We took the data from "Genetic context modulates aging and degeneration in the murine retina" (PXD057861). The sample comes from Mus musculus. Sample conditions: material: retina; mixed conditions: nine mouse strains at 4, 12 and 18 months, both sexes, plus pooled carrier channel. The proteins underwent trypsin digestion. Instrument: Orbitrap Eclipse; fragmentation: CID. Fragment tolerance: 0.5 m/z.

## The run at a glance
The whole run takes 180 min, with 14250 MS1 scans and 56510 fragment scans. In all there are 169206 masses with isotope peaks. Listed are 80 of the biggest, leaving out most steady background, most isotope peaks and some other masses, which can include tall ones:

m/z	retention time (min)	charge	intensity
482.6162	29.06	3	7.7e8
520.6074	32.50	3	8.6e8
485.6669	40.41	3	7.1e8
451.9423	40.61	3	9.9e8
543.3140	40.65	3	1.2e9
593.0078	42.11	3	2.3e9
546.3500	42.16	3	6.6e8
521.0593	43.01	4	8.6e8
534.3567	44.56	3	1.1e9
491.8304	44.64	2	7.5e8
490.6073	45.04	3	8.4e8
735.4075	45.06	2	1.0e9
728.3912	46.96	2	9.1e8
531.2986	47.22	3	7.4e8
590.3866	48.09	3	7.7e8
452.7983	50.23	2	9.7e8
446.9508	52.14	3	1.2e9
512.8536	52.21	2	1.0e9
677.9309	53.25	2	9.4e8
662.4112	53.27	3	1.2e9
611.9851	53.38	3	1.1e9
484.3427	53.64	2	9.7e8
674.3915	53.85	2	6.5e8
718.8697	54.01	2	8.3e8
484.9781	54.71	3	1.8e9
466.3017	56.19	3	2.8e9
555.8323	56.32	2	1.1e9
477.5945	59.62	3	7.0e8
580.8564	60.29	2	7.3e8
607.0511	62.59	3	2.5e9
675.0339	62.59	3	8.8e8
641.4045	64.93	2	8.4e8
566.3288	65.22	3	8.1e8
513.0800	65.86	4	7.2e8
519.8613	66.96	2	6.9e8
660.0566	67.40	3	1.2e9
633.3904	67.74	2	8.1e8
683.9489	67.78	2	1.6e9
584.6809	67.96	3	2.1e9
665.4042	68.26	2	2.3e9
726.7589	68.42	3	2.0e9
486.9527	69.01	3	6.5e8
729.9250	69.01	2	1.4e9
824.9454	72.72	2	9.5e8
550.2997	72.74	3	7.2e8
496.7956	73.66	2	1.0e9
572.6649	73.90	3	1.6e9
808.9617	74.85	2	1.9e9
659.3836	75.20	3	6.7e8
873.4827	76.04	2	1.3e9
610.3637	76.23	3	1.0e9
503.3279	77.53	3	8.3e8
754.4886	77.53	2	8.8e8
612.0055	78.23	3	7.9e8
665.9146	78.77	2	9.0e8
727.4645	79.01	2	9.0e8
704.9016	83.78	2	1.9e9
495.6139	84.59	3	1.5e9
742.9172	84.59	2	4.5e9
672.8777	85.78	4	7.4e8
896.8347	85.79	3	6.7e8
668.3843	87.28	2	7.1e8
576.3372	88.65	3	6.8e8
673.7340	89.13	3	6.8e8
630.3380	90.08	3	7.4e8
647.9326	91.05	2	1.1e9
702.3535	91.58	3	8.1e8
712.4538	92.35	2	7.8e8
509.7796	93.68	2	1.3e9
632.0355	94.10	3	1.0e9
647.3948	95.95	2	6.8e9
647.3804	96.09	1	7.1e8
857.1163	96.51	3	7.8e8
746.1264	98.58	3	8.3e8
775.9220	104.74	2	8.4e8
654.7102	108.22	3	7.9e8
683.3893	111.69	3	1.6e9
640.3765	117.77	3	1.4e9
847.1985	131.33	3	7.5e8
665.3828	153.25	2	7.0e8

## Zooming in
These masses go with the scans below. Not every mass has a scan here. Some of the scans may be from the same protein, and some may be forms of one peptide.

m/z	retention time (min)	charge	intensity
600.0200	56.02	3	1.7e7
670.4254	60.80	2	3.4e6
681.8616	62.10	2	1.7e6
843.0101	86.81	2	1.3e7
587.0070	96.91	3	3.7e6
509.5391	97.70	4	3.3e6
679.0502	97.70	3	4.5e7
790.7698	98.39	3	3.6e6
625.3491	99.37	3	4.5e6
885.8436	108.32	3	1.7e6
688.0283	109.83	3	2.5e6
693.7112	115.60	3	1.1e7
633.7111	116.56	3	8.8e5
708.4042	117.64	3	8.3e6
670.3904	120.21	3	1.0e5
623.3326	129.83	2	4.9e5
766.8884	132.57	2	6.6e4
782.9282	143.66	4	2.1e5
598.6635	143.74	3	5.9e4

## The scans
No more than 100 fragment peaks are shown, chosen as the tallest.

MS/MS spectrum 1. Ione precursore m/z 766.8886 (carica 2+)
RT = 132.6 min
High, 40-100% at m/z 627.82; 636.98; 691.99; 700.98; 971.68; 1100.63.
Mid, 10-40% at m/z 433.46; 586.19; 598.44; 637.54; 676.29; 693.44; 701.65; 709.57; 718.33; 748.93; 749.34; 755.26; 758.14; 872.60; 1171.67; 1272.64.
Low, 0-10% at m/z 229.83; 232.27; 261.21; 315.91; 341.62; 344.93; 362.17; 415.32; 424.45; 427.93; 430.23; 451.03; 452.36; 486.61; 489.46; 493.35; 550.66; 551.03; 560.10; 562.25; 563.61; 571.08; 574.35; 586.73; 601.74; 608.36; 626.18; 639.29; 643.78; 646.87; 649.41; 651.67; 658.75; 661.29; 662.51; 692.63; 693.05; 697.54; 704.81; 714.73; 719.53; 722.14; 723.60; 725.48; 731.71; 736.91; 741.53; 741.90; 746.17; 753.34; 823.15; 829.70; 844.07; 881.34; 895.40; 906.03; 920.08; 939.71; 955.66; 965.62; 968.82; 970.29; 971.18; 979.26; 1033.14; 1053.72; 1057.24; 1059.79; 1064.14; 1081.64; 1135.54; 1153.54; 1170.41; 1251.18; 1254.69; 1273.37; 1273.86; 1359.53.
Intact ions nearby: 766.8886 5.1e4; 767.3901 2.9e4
Top candidate: (tmtpro)-FWSFVEATQN, 0.99
Source protein: UDP-glucose:glycoprotein glucosyltransferase 1 (Uggt1, Q6P5E4)
Peak assignments:
261.21  y2
362.17  y3
433.46  y4
562.25  y5
661.29  y6
895.40  y8
1081.64  y9
452.36  b1
725.48  b3
872.60  b4
971.68  b5
1100.63  b6
1171.67  b7
1272.64  b8
415.32  y4-H2O
1254.69  b8-H2O
424.45  a1
697.54  a3
758.14  p-H2O(2+)

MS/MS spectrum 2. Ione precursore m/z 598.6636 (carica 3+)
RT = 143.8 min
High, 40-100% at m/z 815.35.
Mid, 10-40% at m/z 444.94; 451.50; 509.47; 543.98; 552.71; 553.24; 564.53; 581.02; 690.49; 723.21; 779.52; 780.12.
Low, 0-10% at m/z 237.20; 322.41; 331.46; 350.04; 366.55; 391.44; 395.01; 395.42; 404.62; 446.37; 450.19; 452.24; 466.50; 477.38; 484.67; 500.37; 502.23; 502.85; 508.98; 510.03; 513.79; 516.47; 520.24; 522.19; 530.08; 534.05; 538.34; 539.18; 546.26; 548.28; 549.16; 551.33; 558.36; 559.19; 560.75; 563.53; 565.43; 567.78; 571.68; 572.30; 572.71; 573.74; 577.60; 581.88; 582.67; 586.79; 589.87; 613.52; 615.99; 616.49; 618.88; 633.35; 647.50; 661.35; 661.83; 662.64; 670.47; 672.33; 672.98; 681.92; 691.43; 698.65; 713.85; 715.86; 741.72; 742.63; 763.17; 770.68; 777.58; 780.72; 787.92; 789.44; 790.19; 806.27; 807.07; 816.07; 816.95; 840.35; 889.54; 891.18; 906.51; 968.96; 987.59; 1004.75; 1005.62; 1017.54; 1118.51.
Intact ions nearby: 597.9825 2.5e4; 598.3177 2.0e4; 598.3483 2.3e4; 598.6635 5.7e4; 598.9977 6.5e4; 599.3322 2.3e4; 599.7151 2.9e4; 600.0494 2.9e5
Top candidate: (tmtpro)-VGSIQVESGPWLAF, 0.90
Source protein: Beta-crystallin B3 (Crybb3, Q9JJU9)
Peak assignments:
237.20  y2
633.35  y5
690.49  y6
777.58  y7
906.51  y8
789.44  b5
509.47  b7(2+)
553.24  b8(2+)
723.21  b11(2+)
779.52  b12(2+)
815.35  b13(2+)
543.98  b8-H2O(2+)
806.27  b13-H2O(2+)
444.94  b6(2+) or y8-H2O(2+)
691.43  y6 iso1

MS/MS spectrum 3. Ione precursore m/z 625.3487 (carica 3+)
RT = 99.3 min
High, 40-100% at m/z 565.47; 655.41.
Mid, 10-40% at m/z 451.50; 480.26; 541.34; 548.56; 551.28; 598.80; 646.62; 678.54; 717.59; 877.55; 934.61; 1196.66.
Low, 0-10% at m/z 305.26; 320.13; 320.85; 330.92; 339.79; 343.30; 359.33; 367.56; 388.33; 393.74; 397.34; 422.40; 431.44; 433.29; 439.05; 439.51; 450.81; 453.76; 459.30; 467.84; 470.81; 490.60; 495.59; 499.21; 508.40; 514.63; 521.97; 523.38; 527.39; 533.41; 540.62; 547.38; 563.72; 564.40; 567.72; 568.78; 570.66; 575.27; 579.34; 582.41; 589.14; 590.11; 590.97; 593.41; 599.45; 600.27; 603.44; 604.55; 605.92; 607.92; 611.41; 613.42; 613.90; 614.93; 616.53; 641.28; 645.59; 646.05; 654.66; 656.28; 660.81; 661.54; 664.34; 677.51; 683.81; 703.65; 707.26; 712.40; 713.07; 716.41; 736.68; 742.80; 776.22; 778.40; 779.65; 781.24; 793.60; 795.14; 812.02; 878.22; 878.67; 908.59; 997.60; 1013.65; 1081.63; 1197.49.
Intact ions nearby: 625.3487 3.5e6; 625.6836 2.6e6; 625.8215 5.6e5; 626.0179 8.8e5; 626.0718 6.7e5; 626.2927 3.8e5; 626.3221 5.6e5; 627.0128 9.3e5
Top candidate: (tmtpro)-DIIAC(cam)GFDINK(tmtpro), 0.99
Source protein: Tryptophan--tRNA ligase, cytoplasmic (Wars1, P32921)
Peak assignments:
451.50  y1
565.47  y2
678.54  y3
339.79  y3(2+)
793.60  y4
470.81  y5(2+)
579.34  y7(2+)
533.41  b2
717.59  b4
877.55  b5
439.51  b5(2+)
934.61  b6
467.84  b6(2+)
1081.63  b7
541.34  b7(2+)
1196.66  b8
598.80  b8(2+)
655.41  b9(2+)
661.54  y3-NH3
605.92  y8-H2O(2+)
646.62  b9-H2O(2+) or b3
1197.49  b8 iso1

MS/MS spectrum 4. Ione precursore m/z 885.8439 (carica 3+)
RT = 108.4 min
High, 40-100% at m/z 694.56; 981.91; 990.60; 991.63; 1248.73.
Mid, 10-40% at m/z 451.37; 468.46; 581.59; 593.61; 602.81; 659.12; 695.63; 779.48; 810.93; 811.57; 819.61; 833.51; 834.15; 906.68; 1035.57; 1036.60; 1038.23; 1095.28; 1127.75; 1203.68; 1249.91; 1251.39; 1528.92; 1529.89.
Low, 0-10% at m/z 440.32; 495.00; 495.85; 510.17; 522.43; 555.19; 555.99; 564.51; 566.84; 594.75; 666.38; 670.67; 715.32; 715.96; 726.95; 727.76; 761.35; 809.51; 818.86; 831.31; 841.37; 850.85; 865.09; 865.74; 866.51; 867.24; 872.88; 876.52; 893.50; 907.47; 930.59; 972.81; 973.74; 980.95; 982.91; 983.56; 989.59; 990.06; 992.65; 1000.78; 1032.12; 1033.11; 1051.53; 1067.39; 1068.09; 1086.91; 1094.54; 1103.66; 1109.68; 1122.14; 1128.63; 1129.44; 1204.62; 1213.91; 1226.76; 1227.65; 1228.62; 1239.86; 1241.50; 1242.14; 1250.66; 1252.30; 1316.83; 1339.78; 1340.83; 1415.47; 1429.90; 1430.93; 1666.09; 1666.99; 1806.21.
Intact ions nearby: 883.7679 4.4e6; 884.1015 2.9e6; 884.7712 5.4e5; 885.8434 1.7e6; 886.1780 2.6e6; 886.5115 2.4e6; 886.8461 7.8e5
Top candidate: (tmtpro)-YILPDEPAIIVHPNWAAK(tmtpro), 0.99
Source protein: Cell division cycle and apoptosis regulator protein 1 (Ccar1, Q8CH18)
Peak assignments:
451.37  y1
522.43  y2
593.61  y3
779.48  y4
893.50  y5
990.60  y6
1127.75  y7
1226.76  y8
1339.78  y9
670.67  y9(2+)
726.95  y10(2+)
810.93  y12(2+)
981.91  y15(2+)
1038.23  y16(2+)
468.46  b1
581.59  b2
694.56  b3
906.68  b5
1035.57  b6
1203.68  b8
1316.83  b9
659.12  b9(2+)
1429.90  b10
1528.92  b11
1666.09  b12
833.51  b12(2+)
1032.12  b15(2+)
1068.09  b16(2+)
876.52  y5-NH3
1109.68  y7-H2O
440.32  a1
594.75  y3 iso1
695.63  b3 iso1
991.63  y6 iso1
1036.60  b6 iso1
1128.63  y7 iso1
1204.62  b8 iso1
1227.65  y8 iso1
1340.83  y9 iso1
1430.93  b10 iso1
1529.89  b11 iso1
1666.99  b12 iso1

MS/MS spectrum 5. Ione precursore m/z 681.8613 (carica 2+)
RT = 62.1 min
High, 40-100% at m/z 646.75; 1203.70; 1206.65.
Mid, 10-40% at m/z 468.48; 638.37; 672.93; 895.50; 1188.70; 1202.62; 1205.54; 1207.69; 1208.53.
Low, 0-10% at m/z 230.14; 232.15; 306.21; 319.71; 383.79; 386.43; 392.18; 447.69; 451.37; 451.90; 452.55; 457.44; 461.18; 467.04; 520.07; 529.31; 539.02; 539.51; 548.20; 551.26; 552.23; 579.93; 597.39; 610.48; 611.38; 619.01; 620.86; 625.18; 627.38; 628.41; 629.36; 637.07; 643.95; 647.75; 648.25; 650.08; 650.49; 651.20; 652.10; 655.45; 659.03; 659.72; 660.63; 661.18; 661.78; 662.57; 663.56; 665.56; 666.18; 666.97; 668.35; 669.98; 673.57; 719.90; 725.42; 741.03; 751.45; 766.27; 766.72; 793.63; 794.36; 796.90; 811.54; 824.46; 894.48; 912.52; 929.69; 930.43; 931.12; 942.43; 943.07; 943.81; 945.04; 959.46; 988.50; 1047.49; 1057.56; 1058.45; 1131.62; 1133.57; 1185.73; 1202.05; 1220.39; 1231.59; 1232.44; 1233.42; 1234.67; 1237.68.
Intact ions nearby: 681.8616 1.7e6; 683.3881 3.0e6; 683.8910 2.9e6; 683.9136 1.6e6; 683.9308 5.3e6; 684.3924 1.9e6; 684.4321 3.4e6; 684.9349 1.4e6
Top candidate: (tmtpro)-YAVQQYMR, 0.90
Source protein: Isobutyryl-CoA dehydrogenase, mitochondrial (Acad8, Q9D7B6)
Peak assignments:
306.21  y2
597.39  y4
725.42  y5
824.46  y6
895.50  y7
468.48  b1
539.51  b2
638.37  b3
894.48  b5
1057.56  b6
1188.70  b7
610.48  a3
672.93  p-H2O(2+)
1058.45  b6 iso1

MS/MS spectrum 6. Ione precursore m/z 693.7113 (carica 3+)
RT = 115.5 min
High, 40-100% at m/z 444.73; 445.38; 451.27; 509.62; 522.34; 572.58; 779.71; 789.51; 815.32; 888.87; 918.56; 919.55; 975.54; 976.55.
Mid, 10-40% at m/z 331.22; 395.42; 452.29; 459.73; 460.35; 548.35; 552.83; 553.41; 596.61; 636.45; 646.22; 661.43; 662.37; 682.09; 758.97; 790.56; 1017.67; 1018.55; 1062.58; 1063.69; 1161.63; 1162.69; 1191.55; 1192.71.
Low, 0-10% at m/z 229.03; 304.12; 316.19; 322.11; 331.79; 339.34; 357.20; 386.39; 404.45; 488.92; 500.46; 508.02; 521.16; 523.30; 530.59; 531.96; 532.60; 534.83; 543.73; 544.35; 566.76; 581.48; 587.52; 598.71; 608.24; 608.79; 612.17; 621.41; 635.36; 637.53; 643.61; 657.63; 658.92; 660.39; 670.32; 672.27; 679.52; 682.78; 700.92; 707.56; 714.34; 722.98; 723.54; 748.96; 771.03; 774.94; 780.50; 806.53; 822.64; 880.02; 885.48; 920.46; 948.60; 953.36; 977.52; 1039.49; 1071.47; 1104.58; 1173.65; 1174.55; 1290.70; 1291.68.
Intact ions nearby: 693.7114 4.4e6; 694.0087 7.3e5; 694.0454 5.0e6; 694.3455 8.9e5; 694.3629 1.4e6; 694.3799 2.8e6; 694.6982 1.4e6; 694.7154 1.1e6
Compared with scan 2, this peptide measures about 285.14 Da heavier. The peaks in common include scan 2's b5, b8(2+), b11(2+), b12(2+) and b13(2+). Moved by the same mass: that scan's y2 to 522.34 (y4 here), y5 to 918.56 (y7 here), y6 to 975.54 (y8 here), y7 to 1062.58 (y9 here), y8 to 1191.55 (y10 here).
Top candidate: (tmtpro)-VGSIQVESGPWLAFER, 0.99
Source protein: Beta-crystallin B3 (Crybb3, Q9JJU9)
Peak assignments:
304.12  y2
451.27  y3
522.34  y4
635.36  y5
918.56  y7
459.73  y7(2+)
975.54  y8
1062.58  y9
531.96  y9(2+)
1191.55  y10
596.61  y10(2+)
1290.70  y11
646.22  y11(2+)
404.45  b1
548.35  b3
661.43  b4
331.22  b4(2+)
789.51  b5
395.42  b5(2+)
1017.67  b7
1104.58  b8
552.83  b8(2+)
1161.63  b9
581.48  b9(2+)
722.98  b11(2+)
779.71  b12(2+)
815.32  b13(2+)
888.87  b14(2+)
953.36  b15(2+)
1173.65  y10-H2O
1174.55  y10-NH3
572.58  b9-H2O(2+)
452.29  y3 iso1
523.30  y4 iso1
662.37  b4 iso1
790.56  b5 iso1
919.55  y7 iso1
976.55  y8 iso1
1018.55  b7 iso1
1162.69  b9 iso1
1192.71  y10 iso1
1291.68  y11 iso1

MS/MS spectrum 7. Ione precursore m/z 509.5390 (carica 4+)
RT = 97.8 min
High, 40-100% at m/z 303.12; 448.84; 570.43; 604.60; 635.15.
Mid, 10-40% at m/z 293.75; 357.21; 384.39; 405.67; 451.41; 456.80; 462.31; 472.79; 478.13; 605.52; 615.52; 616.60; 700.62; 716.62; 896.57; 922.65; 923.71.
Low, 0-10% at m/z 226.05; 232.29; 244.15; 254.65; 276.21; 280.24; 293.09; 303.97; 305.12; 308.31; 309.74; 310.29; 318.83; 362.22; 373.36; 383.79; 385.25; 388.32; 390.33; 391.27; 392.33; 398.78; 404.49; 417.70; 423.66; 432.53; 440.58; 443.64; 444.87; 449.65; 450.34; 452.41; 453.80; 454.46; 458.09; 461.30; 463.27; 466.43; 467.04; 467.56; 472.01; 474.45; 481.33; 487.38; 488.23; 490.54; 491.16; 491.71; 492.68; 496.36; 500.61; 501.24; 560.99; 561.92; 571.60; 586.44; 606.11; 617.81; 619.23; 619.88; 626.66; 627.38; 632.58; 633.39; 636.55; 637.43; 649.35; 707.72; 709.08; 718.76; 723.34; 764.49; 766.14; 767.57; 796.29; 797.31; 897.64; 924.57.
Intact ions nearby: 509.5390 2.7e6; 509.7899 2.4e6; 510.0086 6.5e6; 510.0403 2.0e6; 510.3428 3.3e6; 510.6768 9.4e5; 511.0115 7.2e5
Top candidate: (tmtpro)-VTVYELENFQGK(tmtpro), 0.99
Source protein: Beta-crystallin B3 (Crybb3, Q9JJU9)
Peak assignments:
451.41  y1
636.55  y3
635.15  y8(2+)
716.62  y9(2+)
404.49  b1
604.60  b3
767.57  b4
384.39  b4(2+)
896.57  b5
700.62  b9(2+)
452.41  y1 iso1
605.52  b3 iso1

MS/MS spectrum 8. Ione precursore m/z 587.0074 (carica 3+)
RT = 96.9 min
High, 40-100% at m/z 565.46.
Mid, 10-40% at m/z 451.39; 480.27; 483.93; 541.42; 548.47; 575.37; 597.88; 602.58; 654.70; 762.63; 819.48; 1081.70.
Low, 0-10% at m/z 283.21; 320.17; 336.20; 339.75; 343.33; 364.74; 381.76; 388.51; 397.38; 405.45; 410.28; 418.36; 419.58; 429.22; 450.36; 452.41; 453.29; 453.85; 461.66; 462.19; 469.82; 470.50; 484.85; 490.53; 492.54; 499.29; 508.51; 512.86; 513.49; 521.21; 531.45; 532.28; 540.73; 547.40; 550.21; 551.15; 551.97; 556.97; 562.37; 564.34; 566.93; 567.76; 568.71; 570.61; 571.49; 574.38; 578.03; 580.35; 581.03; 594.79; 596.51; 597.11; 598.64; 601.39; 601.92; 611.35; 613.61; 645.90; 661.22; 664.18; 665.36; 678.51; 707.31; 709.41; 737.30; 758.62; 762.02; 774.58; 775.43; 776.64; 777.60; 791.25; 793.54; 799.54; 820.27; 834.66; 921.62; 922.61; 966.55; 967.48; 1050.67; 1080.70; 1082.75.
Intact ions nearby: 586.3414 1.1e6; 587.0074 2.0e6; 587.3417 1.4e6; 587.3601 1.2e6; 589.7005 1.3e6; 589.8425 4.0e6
Relative to scan 3, this peptide measures about 115.02 Da lighter. The peaks in common include that scan's y1, y2, y3, y3(2+) and y4. Shifted by that mass, divided by the ion's charge: scan 3's b2 to 418.36 (b1 here), b4 to 602.58 (b3 here), b5 to 762.63 (b4 here), b6 to 819.48 (b5 here), b6(2+) to 410.28 (b5(2+) here).
Top candidate: (tmtpro)-IIAC(cam)GFDINK(tmtpro), 0.99
Source protein: Tryptophan--tRNA ligase, cytoplasmic (Wars1, P32921)
Peak assignments:
451.39  y1
565.46  y2
678.51  y3
339.75  y3(2+)
793.54  y4
397.38  y4(2+)
499.29  y6(2+)
418.36  b1
531.45  b2
602.58  b3
762.63  b4
819.48  b5
410.28  b5(2+)
966.55  b6
483.93  b6(2+)
1081.70  b7
541.42  b7(2+)
597.88  b8(2+)
654.70  b9(2+)
547.40  y2-H2O
548.47  y2-NH3
922.61  y5-H2O
532.28  b7-H2O(2+)
645.90  b9-H2O(2+)
452.41  y1 iso1
967.48  b6 iso1
1082.75  b7 iso1

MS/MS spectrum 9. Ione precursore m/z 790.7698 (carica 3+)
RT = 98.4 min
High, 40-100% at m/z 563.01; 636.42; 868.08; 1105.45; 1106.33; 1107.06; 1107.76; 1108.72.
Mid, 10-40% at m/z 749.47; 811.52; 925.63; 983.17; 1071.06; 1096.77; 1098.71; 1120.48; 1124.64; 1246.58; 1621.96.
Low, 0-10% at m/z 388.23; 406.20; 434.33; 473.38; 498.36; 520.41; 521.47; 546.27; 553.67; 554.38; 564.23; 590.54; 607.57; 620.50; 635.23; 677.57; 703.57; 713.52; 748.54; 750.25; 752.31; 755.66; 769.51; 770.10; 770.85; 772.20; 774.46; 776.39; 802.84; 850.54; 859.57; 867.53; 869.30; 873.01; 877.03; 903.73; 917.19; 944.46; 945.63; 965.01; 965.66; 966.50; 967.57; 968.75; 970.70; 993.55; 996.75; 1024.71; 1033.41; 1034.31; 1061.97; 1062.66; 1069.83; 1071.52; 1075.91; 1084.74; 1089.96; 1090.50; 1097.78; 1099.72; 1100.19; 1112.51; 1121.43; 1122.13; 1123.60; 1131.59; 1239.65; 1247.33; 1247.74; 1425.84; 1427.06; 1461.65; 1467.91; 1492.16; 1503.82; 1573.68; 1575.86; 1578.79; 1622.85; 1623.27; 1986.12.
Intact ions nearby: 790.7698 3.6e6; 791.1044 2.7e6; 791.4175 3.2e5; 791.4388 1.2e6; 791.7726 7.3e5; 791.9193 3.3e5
Top candidate: none found

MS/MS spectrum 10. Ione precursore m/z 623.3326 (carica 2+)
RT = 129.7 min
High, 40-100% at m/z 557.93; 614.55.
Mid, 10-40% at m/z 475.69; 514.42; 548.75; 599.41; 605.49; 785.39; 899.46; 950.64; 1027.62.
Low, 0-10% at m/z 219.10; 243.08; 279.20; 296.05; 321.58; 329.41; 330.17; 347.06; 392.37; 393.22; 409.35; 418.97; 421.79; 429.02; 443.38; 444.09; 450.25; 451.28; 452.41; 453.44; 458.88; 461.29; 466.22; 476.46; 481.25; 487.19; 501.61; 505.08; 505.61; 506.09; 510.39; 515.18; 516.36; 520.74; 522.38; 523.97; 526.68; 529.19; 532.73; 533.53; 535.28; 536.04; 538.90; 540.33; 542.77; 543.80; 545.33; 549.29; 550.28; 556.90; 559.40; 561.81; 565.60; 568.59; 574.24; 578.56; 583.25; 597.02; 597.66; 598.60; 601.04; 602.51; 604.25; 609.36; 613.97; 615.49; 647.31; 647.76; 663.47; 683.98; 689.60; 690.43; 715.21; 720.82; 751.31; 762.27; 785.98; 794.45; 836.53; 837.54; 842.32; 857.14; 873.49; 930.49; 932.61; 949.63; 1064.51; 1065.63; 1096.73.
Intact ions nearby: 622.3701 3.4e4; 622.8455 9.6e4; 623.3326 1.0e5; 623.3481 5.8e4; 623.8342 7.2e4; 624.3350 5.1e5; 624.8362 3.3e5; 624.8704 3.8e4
Top candidate: (tmtpro)-FFWNQSL, 0.98
Source protein: Synaptojanin-1 (Synj1, Q8CHC4)
Peak assignments:
219.10  y2
461.29  y4
794.45  y6
452.41  b1
599.41  b2
785.39  b3
899.46  b4
1027.62  b5
330.17  y3-NH3
614.55  p-H2O(2+)
453.44  b1 iso1

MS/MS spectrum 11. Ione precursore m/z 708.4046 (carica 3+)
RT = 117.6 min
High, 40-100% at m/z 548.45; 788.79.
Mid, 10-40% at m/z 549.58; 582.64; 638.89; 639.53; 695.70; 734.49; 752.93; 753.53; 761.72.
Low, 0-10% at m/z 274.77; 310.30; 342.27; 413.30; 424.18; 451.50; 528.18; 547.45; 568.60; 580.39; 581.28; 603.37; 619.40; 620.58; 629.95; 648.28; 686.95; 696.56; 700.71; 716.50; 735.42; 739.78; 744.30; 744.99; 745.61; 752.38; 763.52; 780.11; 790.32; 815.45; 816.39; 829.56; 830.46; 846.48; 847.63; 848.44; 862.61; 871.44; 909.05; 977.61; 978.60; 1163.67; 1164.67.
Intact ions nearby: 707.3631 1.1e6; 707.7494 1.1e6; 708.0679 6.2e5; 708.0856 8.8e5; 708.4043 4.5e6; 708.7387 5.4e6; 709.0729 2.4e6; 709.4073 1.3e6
Top candidate: (tmtpro)-NQTLTDWLLDAPK(tmtpro), 0.99
Source protein: Synaptojanin-1 (Synj1, Q8CHC4)
Peak assignments:
451.50  y1
548.45  y2
619.40  y3
734.49  y4
847.63  y5
547.45  b2
761.72  b4
862.61  b5
977.61  b6
1163.67  b7
582.64  b7(2+)
638.89  b8(2+)
695.70  b9(2+)
752.93  b10(2+)
629.95  b8-H2O(2+)
788.79  b11(2+) or y11(2+)
549.58  y2 iso1
620.58  y3 iso1
735.42  y4 iso1
848.44  y5 iso1
978.60  b6 iso1
1164.67  b7 iso1

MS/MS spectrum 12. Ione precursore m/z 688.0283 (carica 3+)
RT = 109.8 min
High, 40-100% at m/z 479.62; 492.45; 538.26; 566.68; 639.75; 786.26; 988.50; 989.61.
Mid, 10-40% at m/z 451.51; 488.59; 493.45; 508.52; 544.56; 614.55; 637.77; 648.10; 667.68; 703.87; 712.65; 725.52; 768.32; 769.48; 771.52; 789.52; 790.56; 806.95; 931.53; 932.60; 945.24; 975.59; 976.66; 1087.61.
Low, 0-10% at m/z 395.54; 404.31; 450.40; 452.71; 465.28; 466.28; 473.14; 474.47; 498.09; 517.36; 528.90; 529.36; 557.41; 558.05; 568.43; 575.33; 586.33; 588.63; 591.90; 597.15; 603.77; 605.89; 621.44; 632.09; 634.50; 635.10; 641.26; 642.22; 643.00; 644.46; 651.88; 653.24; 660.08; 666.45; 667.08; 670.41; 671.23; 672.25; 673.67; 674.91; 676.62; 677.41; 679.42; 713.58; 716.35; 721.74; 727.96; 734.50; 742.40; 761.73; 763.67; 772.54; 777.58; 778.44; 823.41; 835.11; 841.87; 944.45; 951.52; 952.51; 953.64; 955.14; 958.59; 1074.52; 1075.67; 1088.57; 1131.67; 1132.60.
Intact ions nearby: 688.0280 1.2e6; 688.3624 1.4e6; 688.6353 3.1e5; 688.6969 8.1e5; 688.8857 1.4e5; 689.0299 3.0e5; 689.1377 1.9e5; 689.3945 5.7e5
Top candidate: (tmtpro)-VINGTWVGYEFPGYR, 0.99
Source protein: Beta-crystallin B3 (Crybb3, Q9JJU9)
Peak assignments:
492.45  y4
768.32  y6
931.53  y7
988.50  y8
1087.61  y9
544.56  y9(2+)
637.77  y10(2+)
404.31  b1
517.36  b2
789.52  b5
975.59  b6
538.26  b7(2+)
1131.67  b8
566.68  b8(2+)
648.10  b9(2+)
712.65  b10(2+)
786.26  b11(2+)
614.55  b3-NH3
771.52  b5-H2O
493.45  y4 iso1
769.48  y6 iso1
976.66  b6 iso1
989.61  y8 iso1
1088.57  y9 iso1
1132.60  b8 iso1

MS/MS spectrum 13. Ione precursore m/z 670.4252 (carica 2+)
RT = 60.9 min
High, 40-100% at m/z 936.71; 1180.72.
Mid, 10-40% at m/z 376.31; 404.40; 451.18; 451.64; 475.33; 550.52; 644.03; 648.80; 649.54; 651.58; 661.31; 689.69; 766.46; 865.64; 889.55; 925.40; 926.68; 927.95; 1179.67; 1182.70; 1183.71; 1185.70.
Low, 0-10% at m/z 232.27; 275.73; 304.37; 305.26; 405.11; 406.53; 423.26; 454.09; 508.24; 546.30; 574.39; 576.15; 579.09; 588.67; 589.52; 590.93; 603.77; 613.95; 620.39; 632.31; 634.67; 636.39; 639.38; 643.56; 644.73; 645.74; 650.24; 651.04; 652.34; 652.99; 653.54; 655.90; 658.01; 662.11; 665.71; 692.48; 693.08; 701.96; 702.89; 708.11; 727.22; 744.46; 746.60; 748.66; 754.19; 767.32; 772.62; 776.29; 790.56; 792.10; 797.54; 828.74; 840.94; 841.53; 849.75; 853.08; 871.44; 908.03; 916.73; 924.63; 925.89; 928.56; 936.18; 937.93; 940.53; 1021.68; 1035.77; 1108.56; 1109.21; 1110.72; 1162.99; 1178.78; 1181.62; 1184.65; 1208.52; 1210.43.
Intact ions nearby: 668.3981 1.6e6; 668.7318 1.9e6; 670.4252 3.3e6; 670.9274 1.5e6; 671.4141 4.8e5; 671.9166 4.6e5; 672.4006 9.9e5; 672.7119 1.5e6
Top candidate: (tmtpro)-VAVDTVK(tmtpro), 0.99
Source protein: Synaptojanin-1 (Synj1, Q8CHC4)
Peak assignments:
451.64  y1
550.52  y2
651.58  y3
766.46  y4
865.64  y5
936.71  y6
404.40  b1
475.33  b2
574.39  b3
689.69  b4
790.56  b5
889.55  b6
772.62  b5-H2O
376.31  a1
767.32  y4 iso1

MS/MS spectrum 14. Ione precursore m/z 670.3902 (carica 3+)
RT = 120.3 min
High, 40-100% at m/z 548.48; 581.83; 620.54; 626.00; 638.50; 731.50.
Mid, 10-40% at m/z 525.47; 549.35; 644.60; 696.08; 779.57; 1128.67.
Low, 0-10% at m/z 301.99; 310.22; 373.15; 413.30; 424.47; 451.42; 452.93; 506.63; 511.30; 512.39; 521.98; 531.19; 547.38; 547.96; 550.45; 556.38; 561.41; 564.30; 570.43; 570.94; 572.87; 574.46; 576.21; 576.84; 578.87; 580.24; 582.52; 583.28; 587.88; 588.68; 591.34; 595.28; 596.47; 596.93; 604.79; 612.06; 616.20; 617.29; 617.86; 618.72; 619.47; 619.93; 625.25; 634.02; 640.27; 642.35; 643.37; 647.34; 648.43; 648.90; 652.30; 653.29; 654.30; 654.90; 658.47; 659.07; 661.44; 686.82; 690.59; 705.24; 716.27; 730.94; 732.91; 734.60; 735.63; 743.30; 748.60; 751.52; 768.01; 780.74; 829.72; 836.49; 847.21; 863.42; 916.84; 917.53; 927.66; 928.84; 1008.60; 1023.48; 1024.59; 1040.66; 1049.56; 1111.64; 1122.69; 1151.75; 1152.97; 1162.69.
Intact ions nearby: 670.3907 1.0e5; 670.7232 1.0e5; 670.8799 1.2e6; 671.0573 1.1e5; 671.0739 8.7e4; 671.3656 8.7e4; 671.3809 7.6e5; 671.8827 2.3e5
Compared with scan 11, this peptide measures about 114.04 Da lighter. Recurring here: scan 11's y1, y2 and y4. Moved by the same mass, divided by the ion's charge: that scan's b5 to 748.60 (b4 here), b7 to 1049.56 (b6 here), b7(2+) to 525.47 (b6(2+) here), b8(2+) to 581.83 (b7(2+) here), b9(2+) to 638.50 (b8(2+) here).
Top candidate: (tmtpro)-QTLTDWLLDAPK(tmtpro), 0.99
Source protein: Synaptojanin-1 (Synj1, Q8CHC4)
Peak assignments:
451.42  y1
548.48  y2
734.60  y4
748.60  b4
1049.56  b6
525.47  b6(2+)
1162.69  b7
581.83  b7(2+)
638.50  b8(2+)
696.08  b9(2+)
731.50  b10(2+)
1128.67  y7-H2O
549.35  y2 iso1
735.63  y4 iso1

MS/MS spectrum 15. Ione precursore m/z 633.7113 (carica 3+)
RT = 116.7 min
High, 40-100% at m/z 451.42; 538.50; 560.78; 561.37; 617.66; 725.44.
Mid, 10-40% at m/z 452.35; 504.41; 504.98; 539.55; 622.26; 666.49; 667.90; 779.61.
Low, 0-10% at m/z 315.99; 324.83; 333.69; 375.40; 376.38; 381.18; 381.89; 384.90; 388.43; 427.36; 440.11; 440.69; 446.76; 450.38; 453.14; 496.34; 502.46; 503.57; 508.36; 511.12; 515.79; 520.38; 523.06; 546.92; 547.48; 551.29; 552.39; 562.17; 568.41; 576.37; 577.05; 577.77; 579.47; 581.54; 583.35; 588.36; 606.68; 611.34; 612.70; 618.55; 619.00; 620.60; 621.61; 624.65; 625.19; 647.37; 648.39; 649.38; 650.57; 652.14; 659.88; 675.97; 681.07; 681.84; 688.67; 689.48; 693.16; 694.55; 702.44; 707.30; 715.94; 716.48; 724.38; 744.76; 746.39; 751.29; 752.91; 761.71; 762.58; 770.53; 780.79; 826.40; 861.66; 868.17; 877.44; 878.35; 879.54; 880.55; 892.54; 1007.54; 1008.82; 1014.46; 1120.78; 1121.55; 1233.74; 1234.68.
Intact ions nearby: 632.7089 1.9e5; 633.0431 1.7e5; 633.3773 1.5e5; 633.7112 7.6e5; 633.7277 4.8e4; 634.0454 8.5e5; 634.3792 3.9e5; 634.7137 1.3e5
Top candidate: (tmtpro)-AFDLQQILQSK(tmtpro), 0.99
Source protein: Retinitis pigmentosa 1-like 1 protein (Rp1l1, Q8CGM2)
Peak assignments:
451.42  y1
538.50  y2
666.49  y3
779.61  y4
376.38  b1
1007.54  b6
504.41  b6(2+)
1120.78  b7
560.78  b7(2+)
1233.74  b8
617.66  b8(2+)
715.94  b10-H2O(2+)
452.35  y1 iso1
539.55  y2 iso1
780.79  y4 iso1

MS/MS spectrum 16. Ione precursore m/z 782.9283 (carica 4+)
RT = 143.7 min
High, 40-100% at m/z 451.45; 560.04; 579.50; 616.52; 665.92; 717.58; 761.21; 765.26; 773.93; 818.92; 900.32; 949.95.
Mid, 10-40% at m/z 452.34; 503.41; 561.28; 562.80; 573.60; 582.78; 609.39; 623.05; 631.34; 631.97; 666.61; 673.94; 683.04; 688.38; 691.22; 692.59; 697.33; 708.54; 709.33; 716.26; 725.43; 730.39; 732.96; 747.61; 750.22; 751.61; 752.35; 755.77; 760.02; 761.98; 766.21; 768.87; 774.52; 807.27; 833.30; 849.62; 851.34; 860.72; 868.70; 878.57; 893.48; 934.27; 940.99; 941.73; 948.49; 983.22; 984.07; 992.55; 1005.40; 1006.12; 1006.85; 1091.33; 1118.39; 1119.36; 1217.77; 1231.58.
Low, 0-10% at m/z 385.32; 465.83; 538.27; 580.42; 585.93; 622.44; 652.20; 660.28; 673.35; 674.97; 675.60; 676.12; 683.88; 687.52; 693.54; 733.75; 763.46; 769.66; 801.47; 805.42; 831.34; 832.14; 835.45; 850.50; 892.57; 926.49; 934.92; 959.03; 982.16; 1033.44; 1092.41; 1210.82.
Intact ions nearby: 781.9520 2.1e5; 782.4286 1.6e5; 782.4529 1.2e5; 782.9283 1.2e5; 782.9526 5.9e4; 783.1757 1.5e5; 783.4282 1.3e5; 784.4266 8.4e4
Top candidate: (tmtpro)-DGEENVGLIVYNGAMVDVGSLLQK(tmtpro), 0.99
Source protein: Cell division cycle and apoptosis regulator protein 1 (Ccar1, Q8CH18)
Peak assignments:
451.45  y1
579.50  y2
692.59  y3
892.57  y5
818.92  y13(2+)
900.32  y14(2+)
1006.12  y16(2+)
849.62  b5
948.49  b6
833.30  b13(2+)
868.70  b14(2+)
934.27  b15(2+)
1119.36  b19(2+)
675.60  y3-NH3
831.34  b5-H2O
949.95  y15(2+) or y6
452.34  y1 iso1
580.42  y2 iso1
693.54  y3 iso1
850.50  b5 iso1

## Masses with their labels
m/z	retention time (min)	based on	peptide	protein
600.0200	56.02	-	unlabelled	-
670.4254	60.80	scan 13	(tmtpro)-VAVDTVK(tmtpro)	Synj1
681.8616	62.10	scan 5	(tmtpro)-YAVQQYMR	Acad8
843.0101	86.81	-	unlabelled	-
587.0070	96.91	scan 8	(tmtpro)-IIAC(cam)GFDINK(tmtpro)	Wars1
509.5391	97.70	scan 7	(tmtpro)-VTVYELENFQGK(tmtpro)	Crybb3
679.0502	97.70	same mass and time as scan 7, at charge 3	(tmtpro)-VTVYELENFQGK(tmtpro)	Crybb3
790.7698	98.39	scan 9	unlabelled	-
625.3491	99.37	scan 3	(tmtpro)-DIIAC(cam)GFDINK(tmtpro)	Wars1
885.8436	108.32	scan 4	(tmtpro)-YILPDEPAIIVHPNWAAK(tmtpro)	Ccar1
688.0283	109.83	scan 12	(tmtpro)-VINGTWVGYEFPGYR	Crybb3
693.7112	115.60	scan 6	(tmtpro)-VGSIQVESGPWLAFER	Crybb3
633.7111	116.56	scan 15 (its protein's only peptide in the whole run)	(tmtpro)-AFDLQQILQSK(tmtpro)	Rp1l1 (rests on one peptide)
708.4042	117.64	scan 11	(tmtpro)-NQTLTDWLLDAPK(tmtpro)	Synj1
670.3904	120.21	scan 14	(tmtpro)-QTLTDWLLDAPK(tmtpro)	Synj1
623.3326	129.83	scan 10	(tmtpro)-FFWNQSL	Synj1
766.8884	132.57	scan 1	(tmtpro)-FWSFVEATQN	Uggt1
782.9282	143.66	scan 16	(tmtpro)-DGEENVGLIVYNGAMVDVGSLLQK(tmtpro)	Ccar1
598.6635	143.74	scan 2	(tmtpro)-VGSIQVESGPWLAF	Crybb3

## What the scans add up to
- Scans 2, 6, 7 and 12: 4 peptides of Beta-crystallin B3 (Crybb3, Q9JJU9). These scans cover residues 26-37, 56-71 and 153-167 of its 211 residues.
- Scans 3 and 8: 2 peptides of Tryptophan--tRNA ligase, cytoplasmic (Wars1, P32921). These scans cover residues 225-235 of its 481 residues.
- Scans 4 and 16: 2 peptides of Cell division cycle and apoptosis regulator protein 1 (Ccar1, Q8CH18). These scans cover residues 718-735 and 1013-1036 of its 1146 residues.
- Scans 10, 11, 13 and 14: 4 peptides of Synaptojanin-1 (Synj1, Q8CHC4). These scans cover residues 158-164, 555-567 and 653-659 of its 1574 residues.